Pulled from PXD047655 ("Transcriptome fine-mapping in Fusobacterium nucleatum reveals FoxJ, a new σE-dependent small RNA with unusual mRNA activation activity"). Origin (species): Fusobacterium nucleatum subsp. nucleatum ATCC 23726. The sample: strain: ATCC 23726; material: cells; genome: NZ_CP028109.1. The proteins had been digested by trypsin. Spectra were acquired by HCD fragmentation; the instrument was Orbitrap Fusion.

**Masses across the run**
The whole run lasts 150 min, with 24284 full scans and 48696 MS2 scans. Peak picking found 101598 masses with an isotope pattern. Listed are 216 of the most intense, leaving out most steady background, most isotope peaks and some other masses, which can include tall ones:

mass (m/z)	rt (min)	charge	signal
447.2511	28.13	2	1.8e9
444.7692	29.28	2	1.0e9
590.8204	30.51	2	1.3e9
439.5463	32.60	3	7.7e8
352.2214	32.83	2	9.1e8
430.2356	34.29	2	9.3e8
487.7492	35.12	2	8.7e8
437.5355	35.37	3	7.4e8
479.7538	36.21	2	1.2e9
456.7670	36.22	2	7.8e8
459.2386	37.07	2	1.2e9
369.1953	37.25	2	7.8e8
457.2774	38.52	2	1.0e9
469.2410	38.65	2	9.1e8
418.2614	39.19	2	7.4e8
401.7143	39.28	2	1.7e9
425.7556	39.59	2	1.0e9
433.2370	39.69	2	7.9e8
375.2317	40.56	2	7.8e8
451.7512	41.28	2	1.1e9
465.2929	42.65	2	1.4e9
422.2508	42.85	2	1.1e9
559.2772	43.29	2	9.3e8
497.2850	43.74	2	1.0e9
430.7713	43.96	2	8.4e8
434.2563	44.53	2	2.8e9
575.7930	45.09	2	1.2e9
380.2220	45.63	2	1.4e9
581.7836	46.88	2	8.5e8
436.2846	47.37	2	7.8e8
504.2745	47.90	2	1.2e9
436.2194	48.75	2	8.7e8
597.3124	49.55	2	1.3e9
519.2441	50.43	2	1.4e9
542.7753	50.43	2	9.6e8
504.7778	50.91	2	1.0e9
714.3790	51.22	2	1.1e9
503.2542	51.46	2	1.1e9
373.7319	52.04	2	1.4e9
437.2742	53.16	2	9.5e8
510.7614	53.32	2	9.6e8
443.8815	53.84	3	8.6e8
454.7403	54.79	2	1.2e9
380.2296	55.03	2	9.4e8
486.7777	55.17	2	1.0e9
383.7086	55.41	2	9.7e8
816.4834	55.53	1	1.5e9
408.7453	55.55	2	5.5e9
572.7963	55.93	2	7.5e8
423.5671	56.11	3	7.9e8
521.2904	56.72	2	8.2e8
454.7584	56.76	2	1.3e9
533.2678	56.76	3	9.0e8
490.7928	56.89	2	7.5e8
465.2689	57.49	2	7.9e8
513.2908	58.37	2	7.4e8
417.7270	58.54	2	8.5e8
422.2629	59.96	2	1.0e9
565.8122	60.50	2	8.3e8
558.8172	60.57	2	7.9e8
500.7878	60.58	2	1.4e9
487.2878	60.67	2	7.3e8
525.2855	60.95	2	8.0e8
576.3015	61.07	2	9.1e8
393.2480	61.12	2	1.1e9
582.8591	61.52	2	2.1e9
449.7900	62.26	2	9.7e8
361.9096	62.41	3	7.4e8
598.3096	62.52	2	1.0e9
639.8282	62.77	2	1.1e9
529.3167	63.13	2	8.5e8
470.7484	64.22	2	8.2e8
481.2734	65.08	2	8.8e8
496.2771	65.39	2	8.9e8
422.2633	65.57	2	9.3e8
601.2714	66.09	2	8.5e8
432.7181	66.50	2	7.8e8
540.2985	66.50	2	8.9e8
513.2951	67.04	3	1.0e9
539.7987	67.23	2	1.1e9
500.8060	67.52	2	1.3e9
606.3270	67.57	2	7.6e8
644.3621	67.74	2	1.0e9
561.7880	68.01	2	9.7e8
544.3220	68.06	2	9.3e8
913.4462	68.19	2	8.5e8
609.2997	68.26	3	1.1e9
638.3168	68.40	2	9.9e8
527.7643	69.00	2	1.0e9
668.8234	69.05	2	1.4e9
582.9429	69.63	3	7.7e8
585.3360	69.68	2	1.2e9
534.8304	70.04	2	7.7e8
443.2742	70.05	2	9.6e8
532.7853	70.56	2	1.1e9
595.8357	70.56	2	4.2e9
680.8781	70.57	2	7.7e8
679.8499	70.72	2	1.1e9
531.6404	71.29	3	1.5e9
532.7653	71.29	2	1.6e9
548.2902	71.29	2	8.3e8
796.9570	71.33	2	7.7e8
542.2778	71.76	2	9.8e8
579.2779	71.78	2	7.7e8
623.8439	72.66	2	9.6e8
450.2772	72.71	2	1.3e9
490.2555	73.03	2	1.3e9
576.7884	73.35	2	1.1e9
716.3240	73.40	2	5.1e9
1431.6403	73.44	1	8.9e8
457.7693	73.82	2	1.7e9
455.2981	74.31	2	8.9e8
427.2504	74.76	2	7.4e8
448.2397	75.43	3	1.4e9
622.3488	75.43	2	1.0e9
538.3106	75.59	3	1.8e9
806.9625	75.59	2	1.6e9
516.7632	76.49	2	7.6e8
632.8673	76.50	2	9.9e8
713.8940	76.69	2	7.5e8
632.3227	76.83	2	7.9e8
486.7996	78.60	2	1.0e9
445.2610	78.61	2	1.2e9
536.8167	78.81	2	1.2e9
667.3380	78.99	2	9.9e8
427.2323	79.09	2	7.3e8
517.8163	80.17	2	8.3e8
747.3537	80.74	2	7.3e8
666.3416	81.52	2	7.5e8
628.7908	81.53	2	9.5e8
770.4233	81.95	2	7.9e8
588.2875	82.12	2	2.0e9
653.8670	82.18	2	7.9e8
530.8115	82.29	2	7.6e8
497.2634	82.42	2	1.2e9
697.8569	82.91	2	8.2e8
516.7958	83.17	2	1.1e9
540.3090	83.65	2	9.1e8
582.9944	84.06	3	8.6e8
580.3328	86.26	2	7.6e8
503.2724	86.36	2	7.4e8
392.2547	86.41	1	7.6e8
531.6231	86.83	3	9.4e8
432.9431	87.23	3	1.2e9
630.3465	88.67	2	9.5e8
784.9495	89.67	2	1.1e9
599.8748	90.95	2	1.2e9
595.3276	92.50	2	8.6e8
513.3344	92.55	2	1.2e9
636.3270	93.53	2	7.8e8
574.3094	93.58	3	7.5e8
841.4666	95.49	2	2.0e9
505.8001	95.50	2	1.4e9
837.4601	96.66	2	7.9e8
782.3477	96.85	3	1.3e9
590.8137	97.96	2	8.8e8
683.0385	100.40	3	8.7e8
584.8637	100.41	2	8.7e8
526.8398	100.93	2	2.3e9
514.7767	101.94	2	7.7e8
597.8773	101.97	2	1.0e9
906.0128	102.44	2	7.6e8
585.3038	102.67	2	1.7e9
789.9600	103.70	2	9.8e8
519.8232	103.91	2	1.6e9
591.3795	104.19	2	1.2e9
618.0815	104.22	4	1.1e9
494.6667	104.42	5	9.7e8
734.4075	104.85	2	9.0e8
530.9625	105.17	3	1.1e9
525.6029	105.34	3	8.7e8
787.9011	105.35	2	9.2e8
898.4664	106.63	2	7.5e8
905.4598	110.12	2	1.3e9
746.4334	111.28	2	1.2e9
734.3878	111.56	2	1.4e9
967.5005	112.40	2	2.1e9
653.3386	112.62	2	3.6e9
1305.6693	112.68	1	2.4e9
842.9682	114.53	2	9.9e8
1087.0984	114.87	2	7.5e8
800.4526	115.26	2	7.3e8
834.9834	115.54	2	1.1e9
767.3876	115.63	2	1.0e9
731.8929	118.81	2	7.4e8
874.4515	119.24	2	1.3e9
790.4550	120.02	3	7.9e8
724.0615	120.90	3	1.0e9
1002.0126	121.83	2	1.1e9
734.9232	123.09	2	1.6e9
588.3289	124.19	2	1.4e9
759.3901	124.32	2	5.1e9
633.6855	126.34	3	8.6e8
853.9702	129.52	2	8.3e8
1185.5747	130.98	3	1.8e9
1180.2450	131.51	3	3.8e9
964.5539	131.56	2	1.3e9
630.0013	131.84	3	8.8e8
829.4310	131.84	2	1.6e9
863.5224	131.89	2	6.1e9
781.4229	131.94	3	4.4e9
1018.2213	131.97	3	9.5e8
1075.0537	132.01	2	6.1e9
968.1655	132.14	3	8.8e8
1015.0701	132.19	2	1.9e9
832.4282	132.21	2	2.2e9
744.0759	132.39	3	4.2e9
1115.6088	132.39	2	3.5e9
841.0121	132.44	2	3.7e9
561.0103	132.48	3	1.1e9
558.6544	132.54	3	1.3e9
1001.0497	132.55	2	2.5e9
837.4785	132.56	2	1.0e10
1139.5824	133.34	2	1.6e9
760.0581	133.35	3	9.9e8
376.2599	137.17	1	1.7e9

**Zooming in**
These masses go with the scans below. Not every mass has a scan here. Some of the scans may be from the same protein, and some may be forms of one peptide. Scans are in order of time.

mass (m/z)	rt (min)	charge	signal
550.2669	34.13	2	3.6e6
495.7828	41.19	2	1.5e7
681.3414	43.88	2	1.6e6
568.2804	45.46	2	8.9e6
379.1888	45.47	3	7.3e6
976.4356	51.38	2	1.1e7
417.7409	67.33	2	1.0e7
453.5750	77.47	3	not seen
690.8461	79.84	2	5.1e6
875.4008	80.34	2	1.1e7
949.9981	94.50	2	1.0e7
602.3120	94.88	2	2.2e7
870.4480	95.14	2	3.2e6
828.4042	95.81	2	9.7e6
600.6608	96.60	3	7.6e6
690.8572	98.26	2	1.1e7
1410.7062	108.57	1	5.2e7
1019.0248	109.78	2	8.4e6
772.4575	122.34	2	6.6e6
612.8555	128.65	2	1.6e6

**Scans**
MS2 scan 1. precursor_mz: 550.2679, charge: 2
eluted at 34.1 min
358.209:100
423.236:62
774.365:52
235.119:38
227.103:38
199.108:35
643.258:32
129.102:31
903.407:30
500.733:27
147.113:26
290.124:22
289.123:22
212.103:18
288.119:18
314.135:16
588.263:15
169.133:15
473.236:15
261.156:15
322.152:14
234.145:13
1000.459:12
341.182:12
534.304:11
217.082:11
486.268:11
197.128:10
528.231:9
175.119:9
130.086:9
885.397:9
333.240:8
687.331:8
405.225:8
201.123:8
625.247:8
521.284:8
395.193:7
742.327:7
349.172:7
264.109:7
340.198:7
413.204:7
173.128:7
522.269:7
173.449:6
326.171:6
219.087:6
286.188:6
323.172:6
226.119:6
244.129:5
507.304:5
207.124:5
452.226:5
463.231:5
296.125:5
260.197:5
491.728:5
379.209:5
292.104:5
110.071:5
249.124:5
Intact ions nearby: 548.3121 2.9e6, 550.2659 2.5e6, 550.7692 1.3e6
Peak assignments: 147.113 (y1); 261.156 (y2); 358.209 (y3); 473.236 (y4); 588.263 (y5); 687.331 (y6); 774.365 (y7); 903.407 (y8); 1000.459 (y9); 500.733 (y9++); 197.128 (b2); 326.171 (b3); 413.204 (b4); 742.327 (b7); 129.102 (y1-H2O); 130.086 (y1-NH3); 244.129 (y2-NH3); 340.198 (y3-H2O); 341.182 (y3-NH3); 885.397 (y8-H2O); 491.728 (y9-H2O++); 395.193 (b4-H2O); 169.133 (a2); 199.108 (int. PE-CO); 212.103 (int. PN); 217.082 (int. ES); 227.103 (int. PE); 296.125 (int. PES-H2O); 314.135 (int. PES); 528.231 (int. PESVD); 643.258 (int. PESVDD)
ID: VPESVDDPNK, firm
Protein: UDP-glucose 4-epimerase (galE, D5RBX1)

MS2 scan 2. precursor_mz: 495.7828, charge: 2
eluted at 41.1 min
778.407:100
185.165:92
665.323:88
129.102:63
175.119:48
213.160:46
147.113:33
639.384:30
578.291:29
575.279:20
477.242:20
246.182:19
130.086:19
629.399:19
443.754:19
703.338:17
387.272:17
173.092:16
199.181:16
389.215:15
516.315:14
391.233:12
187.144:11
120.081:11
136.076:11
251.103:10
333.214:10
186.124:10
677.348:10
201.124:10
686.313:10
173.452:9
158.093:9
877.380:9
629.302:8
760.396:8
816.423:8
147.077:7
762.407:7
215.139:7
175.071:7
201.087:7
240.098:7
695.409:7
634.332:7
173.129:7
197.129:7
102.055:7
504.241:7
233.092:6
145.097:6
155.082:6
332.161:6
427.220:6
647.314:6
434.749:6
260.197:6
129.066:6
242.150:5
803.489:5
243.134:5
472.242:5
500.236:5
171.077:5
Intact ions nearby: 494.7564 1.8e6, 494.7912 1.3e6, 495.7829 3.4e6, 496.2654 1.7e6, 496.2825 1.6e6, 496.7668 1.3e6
Peak assignments: 175.119 (y1); 477.242 (y5); 578.291 (y6); 665.323 (y7); 778.407 (y8); 213.160 (b2); 158.093 (y1-NH3); 647.314 (y7-H2O); 760.396 (y8-H2O); 185.165 (a2); 147.077 (int. SS-CO); 173.129 (int. IS-CO); 175.071 (int. SS); 201.124 (int. IS)
ID: VIISTGSSAR, firm
Protein: Ethanolamine utilization protein EutN/carboxysome structural protein Ccml (eutN, D5RF30)

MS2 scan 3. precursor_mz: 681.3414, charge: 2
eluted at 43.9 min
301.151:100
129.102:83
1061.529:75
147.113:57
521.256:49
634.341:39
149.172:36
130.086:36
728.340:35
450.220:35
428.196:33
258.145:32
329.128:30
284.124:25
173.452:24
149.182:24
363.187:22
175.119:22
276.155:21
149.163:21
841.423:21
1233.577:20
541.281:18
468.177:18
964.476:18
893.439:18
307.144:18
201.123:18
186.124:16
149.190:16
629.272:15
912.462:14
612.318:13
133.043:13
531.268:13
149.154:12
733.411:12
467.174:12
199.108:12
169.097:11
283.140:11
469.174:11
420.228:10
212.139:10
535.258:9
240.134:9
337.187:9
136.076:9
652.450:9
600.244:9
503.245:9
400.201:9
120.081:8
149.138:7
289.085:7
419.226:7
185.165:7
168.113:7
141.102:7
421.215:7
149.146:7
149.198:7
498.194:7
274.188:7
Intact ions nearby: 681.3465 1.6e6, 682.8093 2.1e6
Peak assignments: 147.113 (y1); 276.155 (y2); 363.187 (y3); 450.220 (y4); 521.256 (y5); 634.341 (y6); 733.411 (y7); 893.439 (y8); 964.476 (y9); 1061.529 (y10); 531.268 (y10++); 1233.577 (y12); 186.124 (b2); 301.151 (b3); 629.272 (b6); 728.340 (b7); 841.423 (b8); 421.215 (b8++); 912.462 (b9); 129.102 (y1-H2O); 130.086 (y1-NH3); 258.145 (y2-H2O); 503.245 (y5-H2O); 168.113 (b2-H2O); 169.097 (b2-NH3); 283.140 (b3-H2O); 284.124 (b3-NH3); 535.258 (b11-NH3++); 329.128 (int. PAC[+57.0215]); 428.196 (int. PAC[+57.0215]V); 541.281 (int. PAC[+57.0215]VI); 612.318 (int. PAC[+57.0215]VIA); 133.043 (C(cam) immonium)
ID: KGDPAC[+57.0215]VIASSEK, firm
Protein: UDP-glucose 4-epimerase (galE, D5RBX1)

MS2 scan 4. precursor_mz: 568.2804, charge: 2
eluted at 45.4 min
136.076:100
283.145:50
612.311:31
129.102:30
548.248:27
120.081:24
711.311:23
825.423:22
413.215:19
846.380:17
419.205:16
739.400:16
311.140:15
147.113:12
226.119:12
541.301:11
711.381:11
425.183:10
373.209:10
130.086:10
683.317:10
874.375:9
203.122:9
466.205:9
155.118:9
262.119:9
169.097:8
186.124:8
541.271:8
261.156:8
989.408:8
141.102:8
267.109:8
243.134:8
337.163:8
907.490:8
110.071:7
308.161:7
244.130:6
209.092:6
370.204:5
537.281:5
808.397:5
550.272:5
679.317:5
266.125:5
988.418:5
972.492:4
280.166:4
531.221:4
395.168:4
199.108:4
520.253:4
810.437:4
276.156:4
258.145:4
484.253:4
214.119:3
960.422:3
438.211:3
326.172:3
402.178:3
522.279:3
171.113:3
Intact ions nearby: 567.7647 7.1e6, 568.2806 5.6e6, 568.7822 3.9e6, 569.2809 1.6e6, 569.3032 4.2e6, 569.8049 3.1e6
Peak assignments: 147.113 (y1); 276.156 (y2); 413.215 (y3); 484.253 (y4); 541.271 (y5); 612.311 (y6); 711.381 (y7); 825.423 (y8); 972.492 (y9); 311.140 (b2); 425.183 (b3); 129.102 (y1-H2O); 130.086 (y1-NH3); 258.145 (y2-H2O); 808.397 (y8-NH3); 283.145 (a2); 171.113 (int. VA); 186.124 (int. NV-CO); 214.119 (int. NV); 262.119 (int. FN); 266.125 (int. GAH); 267.109 (int. HE); 337.163 (int. AGAH); 395.168 (int. GAHE); 110.071 (H immonium); 120.081 (F immonium); 136.076 (Y immonium)
ID: YFNVAGAHEK, firm
Protein: UDP-glucose 4-epimerase (galE, D5RBX1)
Likely co-fragmented peptide: RFDEYYNK [z=2] - 261.156 (y2); 419.205 (b3); 548.248 (b4); 711.311 (b5); 874.375 (b6); 988.418 (b7)

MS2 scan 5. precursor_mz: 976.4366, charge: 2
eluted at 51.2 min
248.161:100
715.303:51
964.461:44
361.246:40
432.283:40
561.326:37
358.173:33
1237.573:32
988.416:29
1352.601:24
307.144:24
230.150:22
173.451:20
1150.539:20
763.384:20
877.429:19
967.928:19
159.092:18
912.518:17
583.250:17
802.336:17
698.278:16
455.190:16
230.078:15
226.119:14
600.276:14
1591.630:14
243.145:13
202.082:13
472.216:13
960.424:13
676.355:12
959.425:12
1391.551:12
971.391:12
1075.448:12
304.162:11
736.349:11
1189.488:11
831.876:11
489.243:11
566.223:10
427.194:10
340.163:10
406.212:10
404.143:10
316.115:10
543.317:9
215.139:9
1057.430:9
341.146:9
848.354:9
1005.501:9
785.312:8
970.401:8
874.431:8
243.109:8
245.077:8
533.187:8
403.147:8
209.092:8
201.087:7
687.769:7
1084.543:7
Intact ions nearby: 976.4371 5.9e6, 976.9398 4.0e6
Peak assignments: 248.161 (y2); 361.246 (y3); 432.283 (y4); 561.326 (y5); 676.355 (y6); 763.384 (y7); 877.429 (y8); 964.461 (y9); 1150.539 (y10); 1237.573 (y11); 1352.601 (y12); 243.145 (b2); 358.173 (b3); 472.216 (b4); 600.276 (b5); 715.303 (b6); 802.336 (b7); 988.416 (b8); 1075.448 (b9); 1189.488 (b10); 1391.551 (b12); 1591.630 (b14); 230.150 (y2-H2O); 543.317 (y5-H2O); 226.119 (b2-NH3); 340.163 (b3-H2O); 341.146 (b3-NH3); 455.190 (b4-NH3); 583.250 (b5-NH3); 698.278 (b6-NH3); 785.312 (b7-NH3); 970.401 (b8-H2O); 971.391 (b8-NH3); 1057.430 (b9-H2O); 687.769 (b12-NH3++); 960.424 (a8); 967.928 (precursor-NH3++); 201.087 (int. EA); 202.082 (int. SN); 215.139 (int. LT); 230.078 (int. ND); 243.109 (int. NQ); 245.077 (int. DE); 316.115 (int. DEA); 403.147 (int. SDEA); 404.143 (int. SNSD); 159.092 (W immonium)
ID: KNDNQDSWSNSDEALTK, firm
Protein: Uncharacterized protein (HMPREF0397_0072, D5RA37)

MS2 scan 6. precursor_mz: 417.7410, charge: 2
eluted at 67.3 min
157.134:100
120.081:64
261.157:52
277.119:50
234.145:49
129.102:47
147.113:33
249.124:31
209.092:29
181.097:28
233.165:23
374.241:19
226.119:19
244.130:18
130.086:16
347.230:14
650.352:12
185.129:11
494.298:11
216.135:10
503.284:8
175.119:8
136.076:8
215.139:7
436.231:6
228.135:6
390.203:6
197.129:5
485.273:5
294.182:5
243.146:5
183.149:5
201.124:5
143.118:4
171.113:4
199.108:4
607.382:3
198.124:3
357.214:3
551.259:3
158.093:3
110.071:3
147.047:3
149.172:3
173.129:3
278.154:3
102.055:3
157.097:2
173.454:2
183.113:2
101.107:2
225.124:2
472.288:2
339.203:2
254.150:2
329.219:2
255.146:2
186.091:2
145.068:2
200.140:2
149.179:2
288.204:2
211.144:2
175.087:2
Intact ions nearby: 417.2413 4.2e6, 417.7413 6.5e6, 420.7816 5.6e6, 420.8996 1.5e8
Peak assignments: 147.113 (y1); 261.157 (y2); 374.241 (y3); 503.284 (y4); 650.352 (y5); 185.129 (b2); 129.102 (y1-H2O); 130.086 (y1-NH3); 243.146 (y2-H2O); 244.130 (y2-NH3); 357.214 (y3-NH3); 485.273 (y4-H2O); 157.134 (a2); 200.140 (int. IN-CO); 228.135 (int. IN); 249.124 (int. FE-CO); 277.119 (int. FE); 390.203 (int. IFE); 101.107 (K immonium); 102.055 (E immonium); 120.081 (F immonium)
ID: AIFEINK, good
Protein: Haloacid dehalogenase-like hydrolase (HMPREF0397_0015, D5R9Y0)

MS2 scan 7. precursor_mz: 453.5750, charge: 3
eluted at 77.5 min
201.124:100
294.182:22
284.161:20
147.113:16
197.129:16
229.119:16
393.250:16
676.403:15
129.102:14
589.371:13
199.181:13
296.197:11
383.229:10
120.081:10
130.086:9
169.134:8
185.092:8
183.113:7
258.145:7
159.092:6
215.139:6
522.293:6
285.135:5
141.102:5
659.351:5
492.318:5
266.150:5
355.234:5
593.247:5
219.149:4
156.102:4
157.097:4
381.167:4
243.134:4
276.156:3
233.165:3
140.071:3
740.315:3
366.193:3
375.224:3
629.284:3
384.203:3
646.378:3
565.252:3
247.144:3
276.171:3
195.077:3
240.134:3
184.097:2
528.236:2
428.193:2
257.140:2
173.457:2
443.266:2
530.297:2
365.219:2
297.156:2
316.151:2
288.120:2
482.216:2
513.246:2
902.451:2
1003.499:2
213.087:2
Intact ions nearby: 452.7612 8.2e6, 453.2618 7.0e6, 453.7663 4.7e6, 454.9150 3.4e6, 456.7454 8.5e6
Peak assignments: 147.113 (y1); 276.156 (y2); 375.224 (y3); 522.293 (y4); 659.351 (y5); 902.451 (y7); 1003.499 (y8); 129.102 (y1-H2O); 130.086 (y1-NH3); 258.145 (y2-H2O); 199.181 (a2); 120.081 (F immonium); 159.092 (W immonium)
ID: IIETGWHFVEK, firm
Protein: UDP-glucose 4-epimerase (galE, D5RBX1)
Likely co-fragmented peptide: DLSPVVFK [z=2] - 229.119 (b2); 294.182 (y2); 316.151 (b3); 393.250 (y3); 492.318 (y4); 589.371 (y5); 676.403 (y6)

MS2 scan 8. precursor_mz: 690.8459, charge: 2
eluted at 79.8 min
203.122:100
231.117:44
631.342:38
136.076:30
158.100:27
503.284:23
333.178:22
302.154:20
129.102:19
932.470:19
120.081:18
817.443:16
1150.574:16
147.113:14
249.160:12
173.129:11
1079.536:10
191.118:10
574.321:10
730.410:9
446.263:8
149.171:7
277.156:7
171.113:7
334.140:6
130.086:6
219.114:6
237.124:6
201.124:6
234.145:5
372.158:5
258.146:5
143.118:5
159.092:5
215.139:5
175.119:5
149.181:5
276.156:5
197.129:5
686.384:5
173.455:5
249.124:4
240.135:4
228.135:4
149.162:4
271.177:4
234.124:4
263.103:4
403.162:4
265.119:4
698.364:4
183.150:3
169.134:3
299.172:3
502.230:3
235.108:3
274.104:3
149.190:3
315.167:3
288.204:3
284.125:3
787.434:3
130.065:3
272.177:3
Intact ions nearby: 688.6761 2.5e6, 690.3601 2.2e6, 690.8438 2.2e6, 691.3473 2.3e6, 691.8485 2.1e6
Peak assignments: 147.113 (y1); 276.156 (y2); 333.178 (y3); 446.263 (y4); 503.284 (y5); 574.321 (y6); 631.342 (y7); 730.410 (y8); 817.443 (y9); 932.470 (y10); 1079.536 (y11); 1150.574 (y12); 231.117 (b2); 302.154 (b3); 129.102 (y1-H2O); 130.086 (y1-NH3); 258.146 (y2-H2O); 315.167 (y3-H2O); 203.122 (a2); 143.118 (int. VA-CO); 171.113 (int. VA); 191.118 (int. AF-CO); 219.114 (int. AF); 228.135 (int. VGA); 235.108 (int. FD-CO); 263.103 (int. FD); 299.172 (int. GAGI); 334.140 (int. AFD); 120.081 (F immonium)
ID: MVAFDSVGAGIGEK, firm
Protein: Ethanolamine utilization protein EutN/carboxysome structural protein Ccml (eutN, D5RF30)

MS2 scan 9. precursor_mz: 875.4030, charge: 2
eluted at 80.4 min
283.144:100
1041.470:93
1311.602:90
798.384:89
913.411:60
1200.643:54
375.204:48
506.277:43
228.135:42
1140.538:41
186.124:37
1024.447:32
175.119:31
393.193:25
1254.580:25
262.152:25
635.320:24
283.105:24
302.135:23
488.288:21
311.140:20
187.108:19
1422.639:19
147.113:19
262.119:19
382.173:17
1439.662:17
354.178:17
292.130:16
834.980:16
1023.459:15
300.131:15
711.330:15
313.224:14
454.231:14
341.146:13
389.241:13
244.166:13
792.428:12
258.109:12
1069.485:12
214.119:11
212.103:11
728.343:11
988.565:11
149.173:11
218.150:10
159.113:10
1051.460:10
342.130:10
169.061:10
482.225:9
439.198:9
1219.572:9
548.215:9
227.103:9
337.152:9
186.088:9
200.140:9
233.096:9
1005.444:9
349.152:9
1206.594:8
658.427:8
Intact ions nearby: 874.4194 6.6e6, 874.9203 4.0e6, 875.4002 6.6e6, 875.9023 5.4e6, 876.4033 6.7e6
Peak assignments: 175.119 (y1); 262.152 (y2); 393.193 (y3); 506.277 (y4); 635.320 (y5); 798.384 (y6); 913.411 (y7); 1041.470 (y8); 1140.538 (y9); 1254.580 (y10); 1311.602 (y11); 1439.662 (y12); 311.140 (b2); 439.198 (b3); 1023.459 (y8-H2O); 1024.447 (y8-NH3); 1422.639 (y12-NH3); 711.330 (y12-H2O++); 283.144 (a2); 186.088 (int. QG); 186.124 (int. NV-CO); 200.140 (int. VQ-CO); 214.119 (int. NV); 228.135 (int. VQ); 292.130 (int. YQ); 300.131 (int. QGN); 349.152 (int. YQG)
ID: FYQGNVQDYELMSR, firm
Protein: UDP-glucose 4-epimerase (galE, D5RBX1)

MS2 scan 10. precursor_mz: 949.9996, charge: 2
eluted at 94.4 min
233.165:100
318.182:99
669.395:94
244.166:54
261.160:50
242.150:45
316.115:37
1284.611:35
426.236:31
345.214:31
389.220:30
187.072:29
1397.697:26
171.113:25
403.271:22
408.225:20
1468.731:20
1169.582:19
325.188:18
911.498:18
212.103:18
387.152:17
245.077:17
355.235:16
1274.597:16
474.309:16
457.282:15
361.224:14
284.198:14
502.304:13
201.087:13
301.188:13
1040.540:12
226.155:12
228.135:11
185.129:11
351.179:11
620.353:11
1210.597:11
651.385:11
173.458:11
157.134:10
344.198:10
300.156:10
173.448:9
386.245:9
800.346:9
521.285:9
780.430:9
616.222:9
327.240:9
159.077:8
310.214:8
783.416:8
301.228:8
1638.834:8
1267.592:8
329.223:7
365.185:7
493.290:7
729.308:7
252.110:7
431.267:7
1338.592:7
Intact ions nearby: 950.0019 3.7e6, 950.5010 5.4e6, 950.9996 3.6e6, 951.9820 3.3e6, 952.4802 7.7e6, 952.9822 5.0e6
Peak assignments: 244.166 (y2); 345.214 (y3); 669.395 (y6); 911.498 (y8); 1040.540 (y9); 1169.582 (y10); 1284.611 (y11); 1397.697 (y12); 1468.731 (y13); 1638.834 (y15); 261.160 (b2); 318.182 (b3); 431.267 (b4); 502.304 (b5); 226.155 (y2-H2O); 651.385 (y6-H2O); 780.430 (y7-NH3); 1267.592 (y11-NH3); 233.165 (a2); 403.271 (a4); 474.309 (a5); 157.134 (int. LA-CO); 171.113 (int. IG); 185.129 (int. LA); 212.103 (int. PN); 228.135 (int. NL); 242.150 (int. GLA); 245.077 (int. DE); 284.198 (int. IGL); 300.156 (int. ALD); 325.188 (int. PNL); 355.235 (int. IGLA); 426.236 (int. PNLT)
ID: FIGLALDEENQPNLTPK, firm
Protein: Flavodoxin (HMPREF0397_0602, D5RBL7)

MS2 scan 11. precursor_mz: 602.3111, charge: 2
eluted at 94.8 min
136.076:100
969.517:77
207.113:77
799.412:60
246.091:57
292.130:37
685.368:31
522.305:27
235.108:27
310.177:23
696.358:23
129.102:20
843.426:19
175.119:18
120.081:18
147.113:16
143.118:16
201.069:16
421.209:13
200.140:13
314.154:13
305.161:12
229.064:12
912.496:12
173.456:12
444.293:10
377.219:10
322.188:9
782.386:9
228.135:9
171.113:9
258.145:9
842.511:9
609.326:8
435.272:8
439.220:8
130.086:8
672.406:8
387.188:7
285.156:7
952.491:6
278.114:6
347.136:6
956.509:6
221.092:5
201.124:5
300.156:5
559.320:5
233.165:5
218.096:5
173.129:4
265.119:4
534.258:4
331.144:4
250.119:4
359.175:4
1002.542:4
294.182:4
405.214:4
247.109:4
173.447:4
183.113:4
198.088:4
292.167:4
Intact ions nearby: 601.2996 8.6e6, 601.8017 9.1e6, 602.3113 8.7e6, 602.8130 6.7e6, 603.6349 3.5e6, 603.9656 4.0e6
Peak assignments: 175.119 (y1); 322.188 (y2); 435.272 (y3); 522.305 (y4); 685.368 (y5); 799.412 (y6); 912.496 (y7); 969.517 (y8); 235.108 (b2); 292.130 (b3); 405.214 (b4); 305.161 (y2-NH3); 782.386 (y6-NH3); 952.491 (y8-NH3); 207.113 (a2); 377.219 (a4); 143.118 (int. GL-CO); 171.113 (int. GL); 173.129 (int. SI-CO); 183.113 (int. SI-H2O); 200.140 (int. LN-CO); 201.124 (int. SI); 221.092 (int. YG); 228.135 (int. LN); 250.119 (int. NY-CO); 278.114 (int. NY); 285.156 (int. GLN); 120.081 (F immonium); 136.076 (Y immonium)
ID: AYGLNYSIFR, firm
Protein: UDP-glucose 4-epimerase (galE, D5RBX1)
Likely co-fragmented peptide: MNIFSGIEYK [z=2] - 147.113 (y1); 246.091 (b2); 310.177 (y2); 359.175 (b3); 439.220 (y3); 609.326 (y5); 696.358 (y6); 843.426 (y7); 956.509 (y8)

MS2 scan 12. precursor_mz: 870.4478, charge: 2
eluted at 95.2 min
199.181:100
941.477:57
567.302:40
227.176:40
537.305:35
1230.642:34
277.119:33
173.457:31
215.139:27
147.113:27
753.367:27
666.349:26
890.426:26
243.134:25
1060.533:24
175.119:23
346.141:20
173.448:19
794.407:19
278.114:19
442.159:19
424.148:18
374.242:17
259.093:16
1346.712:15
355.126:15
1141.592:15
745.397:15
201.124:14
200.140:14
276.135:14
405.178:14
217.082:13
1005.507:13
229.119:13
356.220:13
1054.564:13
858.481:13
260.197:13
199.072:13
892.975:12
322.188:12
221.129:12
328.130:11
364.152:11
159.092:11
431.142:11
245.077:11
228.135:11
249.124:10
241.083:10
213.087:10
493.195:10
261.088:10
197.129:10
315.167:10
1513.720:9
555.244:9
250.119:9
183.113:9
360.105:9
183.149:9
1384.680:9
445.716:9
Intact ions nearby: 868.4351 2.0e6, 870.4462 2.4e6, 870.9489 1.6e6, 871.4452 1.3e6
Peak assignments: 147.113 (y1); 260.197 (y2); 374.242 (y3); 537.305 (y4); 666.349 (y5); 794.407 (y6); 941.477 (y7); 1054.564 (y8); 1141.592 (y9); 1384.680 (y11); 1513.720 (y12); 227.176 (b2); 356.220 (b3); 199.181 (a2); 315.167 (int. NSI); 405.178 (int. FQE)
ID: IIEENSIFQEYNIK, firm
Protein: Haloacid dehalogenase-like hydrolase (HMPREF0397_0015, D5R9Y0)
Likely co-fragmented peptide: ESFEIADDEVEIGLGIHGEPGTHR [z=3] - 175.119 (y1); 217.082 (b2); 364.152 (b3); 493.195 (b4); 567.302 (y5); 753.367 (y7); 890.426 (y8); 1060.533 (y10); 1230.642 (y12)

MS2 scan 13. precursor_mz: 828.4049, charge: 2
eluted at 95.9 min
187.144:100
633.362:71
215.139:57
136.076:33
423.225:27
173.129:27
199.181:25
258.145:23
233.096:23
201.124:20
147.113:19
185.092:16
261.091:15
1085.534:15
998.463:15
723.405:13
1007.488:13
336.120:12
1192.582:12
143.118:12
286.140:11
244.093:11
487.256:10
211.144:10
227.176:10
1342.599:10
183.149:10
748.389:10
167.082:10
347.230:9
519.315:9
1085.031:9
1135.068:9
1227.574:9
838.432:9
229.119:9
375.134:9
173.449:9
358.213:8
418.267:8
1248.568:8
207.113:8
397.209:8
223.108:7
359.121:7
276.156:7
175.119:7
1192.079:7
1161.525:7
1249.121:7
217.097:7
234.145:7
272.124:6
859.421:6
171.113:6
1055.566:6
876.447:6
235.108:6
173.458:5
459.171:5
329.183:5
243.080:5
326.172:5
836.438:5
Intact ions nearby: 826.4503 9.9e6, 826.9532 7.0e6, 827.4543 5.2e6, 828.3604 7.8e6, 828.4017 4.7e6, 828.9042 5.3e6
Peak assignments: 147.113 (y1); 276.156 (y2); 423.225 (y3); 633.362 (y5); 748.389 (y6); 876.447 (y7); 1007.488 (y8); 1227.574 (y10); 1342.599 (y11); 215.139 (b2); 258.145 (y2-H2O); 859.421 (y7-NH3); 187.144 (a2); 183.149 (int. PI-CO); 211.144 (int. PI); 244.093 (int. QD); 272.124 (int. VDG); 326.172 (int. DPI); 336.120 (int. DGY); 358.213 (int. PIF); 375.134 (int. MQD); 487.256 (int. PIFE); 136.076 (Y immonium)
ID: TLVDGYMQDPIFEK, firm
Protein: Haloacid dehalogenase-like hydrolase (HMPREF0397_0015, D5R9Y0)
Likely co-fragmented peptide: EMFSYC[+57.0215]DGFTASLK [z=2] - 261.091 (b2); 347.230 (y3); 418.267 (y4); 519.315 (y5); 723.405 (y7); 838.432 (y8); 998.463 (y9); 1161.525 (y10)

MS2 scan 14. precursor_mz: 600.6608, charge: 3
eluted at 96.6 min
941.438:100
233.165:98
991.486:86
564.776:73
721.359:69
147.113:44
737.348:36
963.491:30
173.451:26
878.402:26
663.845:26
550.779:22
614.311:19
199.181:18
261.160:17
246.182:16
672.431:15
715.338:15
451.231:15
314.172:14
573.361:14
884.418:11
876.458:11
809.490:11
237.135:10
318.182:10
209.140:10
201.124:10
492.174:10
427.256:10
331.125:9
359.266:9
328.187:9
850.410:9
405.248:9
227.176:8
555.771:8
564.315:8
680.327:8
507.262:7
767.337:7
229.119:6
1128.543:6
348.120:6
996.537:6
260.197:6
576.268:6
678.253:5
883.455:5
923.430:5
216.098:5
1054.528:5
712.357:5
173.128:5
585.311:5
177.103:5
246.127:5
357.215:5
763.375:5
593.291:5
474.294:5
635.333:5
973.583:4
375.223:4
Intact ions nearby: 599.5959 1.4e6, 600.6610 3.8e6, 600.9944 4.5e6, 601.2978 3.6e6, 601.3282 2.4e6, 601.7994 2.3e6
Peak assignments: 147.113 (y1); 246.182 (y2); 359.266 (y3); 474.294 (y4); 573.361 (y5); 672.431 (y6); 809.490 (y7); 405.248 (y7++); 331.125 (b4); 715.338 (b7); 878.402 (b8); 991.486 (b9); 1128.543 (b10); 564.776 (b10++); 614.311 (b11++); 663.845 (b12++); 721.359 (b13++); 555.771 (b10-H2O++); 712.357 (b13-H2O++); 850.410 (a8); 963.491 (a9); 201.124 (int. DL-CO); 209.140 (int. HV-CO); 216.098 (int. GTG); 229.119 (int. DL); 237.135 (int. HV); 314.172 (int. VVD); 328.187 (int. VDL); 427.256 (int. VVDL); 451.231 (int. HVVD)
ID: DGTGIRDYIHVVDLVK, firm
Protein: UDP-glucose 4-epimerase (galE, D5RBX1)

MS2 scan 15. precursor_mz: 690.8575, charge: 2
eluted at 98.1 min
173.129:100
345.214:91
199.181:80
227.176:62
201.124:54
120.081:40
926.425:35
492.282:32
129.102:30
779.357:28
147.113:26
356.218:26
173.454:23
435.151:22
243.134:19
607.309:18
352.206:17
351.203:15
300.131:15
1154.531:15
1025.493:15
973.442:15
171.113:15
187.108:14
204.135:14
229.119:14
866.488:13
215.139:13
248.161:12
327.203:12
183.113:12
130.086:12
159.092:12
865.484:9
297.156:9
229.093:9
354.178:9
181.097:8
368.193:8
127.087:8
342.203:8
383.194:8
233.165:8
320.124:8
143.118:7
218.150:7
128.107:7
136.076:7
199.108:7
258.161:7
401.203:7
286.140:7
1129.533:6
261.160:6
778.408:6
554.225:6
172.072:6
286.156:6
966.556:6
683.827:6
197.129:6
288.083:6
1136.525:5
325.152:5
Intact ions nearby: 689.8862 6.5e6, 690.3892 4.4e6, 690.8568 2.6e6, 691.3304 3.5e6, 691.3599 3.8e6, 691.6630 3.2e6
Peak assignments: 147.113 (y1); 248.161 (y2); 345.214 (y3); 492.282 (y4); 607.309 (y5); 779.357 (y7); 926.425 (y8); 1025.493 (y9); 1154.531 (y10); 227.176 (b2); 356.218 (b3); 129.102 (y1-H2O); 130.086 (y1-NH3); 327.203 (y3-H2O); 1136.525 (y10-H2O); 199.181 (a2); 171.113 (int. PT-CO); 181.097 (int. PT-H2O); 199.108 (int. PT); 201.124 (int. EV-CO); 215.139 (int. LE-CO); 229.119 (int. EV); 243.134 (int. LE); 288.083 (int. GDD); 320.124 (int. FGD); 342.203 (int. LEV); 435.151 (int. FGDD); 120.081 (F immonium)
ID: ILEVFGDDFPTK, firm
Protein: UDP-glucose 4-epimerase (galE, D5RBX1)

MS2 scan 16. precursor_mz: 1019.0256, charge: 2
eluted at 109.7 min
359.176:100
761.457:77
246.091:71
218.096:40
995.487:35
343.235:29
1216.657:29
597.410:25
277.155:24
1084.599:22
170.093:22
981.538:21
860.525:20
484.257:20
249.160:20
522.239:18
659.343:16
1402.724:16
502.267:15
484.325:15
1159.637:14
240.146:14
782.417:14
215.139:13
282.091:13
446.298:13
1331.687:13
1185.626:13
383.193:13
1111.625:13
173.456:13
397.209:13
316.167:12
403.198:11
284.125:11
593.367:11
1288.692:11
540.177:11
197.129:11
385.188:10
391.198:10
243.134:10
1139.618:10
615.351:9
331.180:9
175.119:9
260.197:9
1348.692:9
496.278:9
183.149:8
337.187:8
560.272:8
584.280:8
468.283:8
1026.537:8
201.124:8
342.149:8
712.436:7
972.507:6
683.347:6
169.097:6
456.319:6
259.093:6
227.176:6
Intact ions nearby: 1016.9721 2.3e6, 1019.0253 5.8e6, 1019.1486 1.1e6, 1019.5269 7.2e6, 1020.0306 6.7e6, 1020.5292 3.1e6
Peak assignments: 260.197 (y2); 446.298 (y4); 593.367 (y5); 761.457 (y7); 860.525 (y8); 1159.637 (y11); 1216.657 (y12); 1331.687 (y13); 1402.724 (y14); 246.091 (b2); 359.176 (b3); 522.239 (b4); 342.149 (b3-NH3); 218.096 (a2); 331.180 (a3); 169.097 (int. PA); 197.129 (int. VP); 249.160 (int. IY-CO); 277.155 (int. IY); 316.167 (int. PAF); 383.193 (int. DVPA); 403.198 (int. PAFS); 502.267 (int. PAFSV); 615.351 (int. PAFSVI)
ID: NMIYIADGPSDVPAFSVIK, firm
Protein: Haloacid dehalogenase-like hydrolase (HMPREF0397_0015, D5R9Y0)

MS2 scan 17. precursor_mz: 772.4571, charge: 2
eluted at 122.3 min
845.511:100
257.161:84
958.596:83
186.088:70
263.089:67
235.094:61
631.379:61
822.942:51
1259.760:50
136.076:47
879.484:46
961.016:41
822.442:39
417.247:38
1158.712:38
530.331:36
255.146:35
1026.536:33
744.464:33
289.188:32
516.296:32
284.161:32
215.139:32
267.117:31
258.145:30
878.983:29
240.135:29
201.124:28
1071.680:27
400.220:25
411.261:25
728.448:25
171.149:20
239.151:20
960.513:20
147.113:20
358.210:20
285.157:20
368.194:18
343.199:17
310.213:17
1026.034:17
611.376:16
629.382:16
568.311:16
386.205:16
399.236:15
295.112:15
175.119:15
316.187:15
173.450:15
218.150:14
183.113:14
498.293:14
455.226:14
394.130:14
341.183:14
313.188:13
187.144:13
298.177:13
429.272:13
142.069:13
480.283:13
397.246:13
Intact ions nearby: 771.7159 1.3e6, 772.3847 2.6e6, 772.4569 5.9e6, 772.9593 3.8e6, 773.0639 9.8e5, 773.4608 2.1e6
Peak assignments: 147.113 (y1); 218.150 (y2); 289.188 (y3); 417.247 (y4); 530.331 (y5); 631.379 (y6); 744.464 (y7); 845.511 (y8); 958.596 (y9); 1071.680 (y10); 1158.712 (y11); 1259.760 (y12); 186.088 (b3); 285.157 (b4); 386.205 (b5); 201.124 (y2-NH3); 399.236 (y4-H2O); 400.220 (y4-NH3); 368.194 (b5-H2O); 455.226 (b6-H2O); 568.311 (b7-H2O); 257.161 (a4); 358.210 (a5); 240.135 (int. GVT-H2O); 258.145 (int. GVT); 298.177 (int. TLT-H2O); 313.188 (int. LQA); 316.187 (int. TLT); 343.199 (int. TLQ); 429.272 (int. ITLT)
ID: GAGVTSLITLTLQAAK, firm
Protein: UDP-glucose 4-epimerase (galE, D5RBX1)

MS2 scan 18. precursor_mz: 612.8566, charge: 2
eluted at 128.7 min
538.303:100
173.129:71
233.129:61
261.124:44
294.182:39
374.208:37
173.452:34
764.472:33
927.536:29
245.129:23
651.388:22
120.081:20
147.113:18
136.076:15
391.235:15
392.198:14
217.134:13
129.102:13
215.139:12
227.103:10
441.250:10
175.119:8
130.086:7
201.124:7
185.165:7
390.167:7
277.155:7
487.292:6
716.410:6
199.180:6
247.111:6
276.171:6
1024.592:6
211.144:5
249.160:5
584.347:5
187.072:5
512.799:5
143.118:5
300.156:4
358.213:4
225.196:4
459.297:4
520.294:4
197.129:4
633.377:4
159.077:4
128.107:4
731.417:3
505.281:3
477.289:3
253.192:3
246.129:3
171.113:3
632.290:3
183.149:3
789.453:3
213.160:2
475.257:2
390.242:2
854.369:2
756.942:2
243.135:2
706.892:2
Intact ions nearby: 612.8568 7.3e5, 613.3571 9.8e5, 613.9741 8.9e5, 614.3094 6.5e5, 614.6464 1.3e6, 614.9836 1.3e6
Peak assignments: 147.113 (y1); 294.182 (y2); 441.250 (y3); 538.303 (y4); 651.388 (y5); 764.472 (y6); 927.536 (y7); 1024.592 (y8); 512.799 (y8++); 201.124 (b2); 129.102 (y1-H2O); 130.086 (y1-NH3); 276.171 (y2-H2O); 277.155 (y2-NH3); 520.294 (y4-H2O); 173.129 (a2); 183.149 (int. IP-CO); 211.144 (int. IP); 217.134 (int. PF-CO); 233.129 (int. PY-CO); 245.129 (int. PF); 261.124 (int. PY); 358.213 (int. LPF); 374.208 (int. IPY); 390.242 (int. YLL); 392.198 (int. PFF); 487.292 (int. IPYL); 505.281 (int. LPFF); 584.347 (int. PYLLP); 731.417 (int. PYLLPF); 120.081 (F immonium); 136.076 (Y immonium)
ID: SIPYLLPFFK, firm
Protein: Iron-sulfur protein (HMPREF0397_0170, D5RAD5)

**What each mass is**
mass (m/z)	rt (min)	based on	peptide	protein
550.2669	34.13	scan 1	VPESVDDPNK	galE
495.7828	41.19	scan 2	VIISTGSSAR	eutN
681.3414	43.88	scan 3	KGDPAC[+57.0215]VIASSEK	galE
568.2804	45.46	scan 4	YFNVAGAHEK	galE
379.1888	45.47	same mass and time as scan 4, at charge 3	YFNVAGAHEK	galE
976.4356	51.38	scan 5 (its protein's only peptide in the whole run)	KNDNQDSWSNSDEALTK	Uncharacterized protein (D5RA37) (rests on one peptide)
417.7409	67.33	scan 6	AIFEINK	Haloacid dehalogenase-like hydrolase (D5R9Y0)
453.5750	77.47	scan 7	IIETGWHFVEK	galE
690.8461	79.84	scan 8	MVAFDSVGAGIGEK	eutN
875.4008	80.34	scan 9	FYQGNVQDYELMSR	galE
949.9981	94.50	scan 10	FIGLALDEENQPNLTPK	Flavodoxin (D5RBL7)
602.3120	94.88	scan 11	AYGLNYSIFR	galE
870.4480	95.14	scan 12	IIEENSIFQEYNIK	Haloacid dehalogenase-like hydrolase (D5R9Y0)
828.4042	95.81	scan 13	TLVDGYMQDPIFEK	Haloacid dehalogenase-like hydrolase (D5R9Y0)
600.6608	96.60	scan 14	DGTGIRDYIHVVDLVK	galE
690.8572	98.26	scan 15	ILEVFGDDFPTK	galE
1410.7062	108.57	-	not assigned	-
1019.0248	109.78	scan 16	NMIYIADGPSDVPAFSVIK	Haloacid dehalogenase-like hydrolase (D5R9Y0)
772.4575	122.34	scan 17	GAGVTSLITLTLQAAK	galE
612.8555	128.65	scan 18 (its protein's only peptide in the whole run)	SIPYLLPFFK	Iron-sulfur protein (D5RAD5) (rests on one peptide)

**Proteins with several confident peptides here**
- Scans 1, 3, 4, 7, 9, 11, 14, 15 and 17: 9 peptides of UDP-glucose 4-epimerase (galE, D5RBX1). These scans cover residues 48-61, 80-89, 160-179, 186-201, 206-233, 284-296 and 313-323 of its 324 residues.
- Scans 2 and 8: 2 peptides of Ethanolamine utilization protein EutN/carboxysome structural protein Ccml (eutN, D5RF30). These scans cover residues 35-58 of its 82 residues.
- Scans 6, 12, 13 and 16: 4 peptides of Haloacid dehalogenase-like hydrolase (HMPREF0397_0015, D5R9Y0). These scans cover residues 14-27, 104-117, 175-181 and 206-224 of its 303 residues.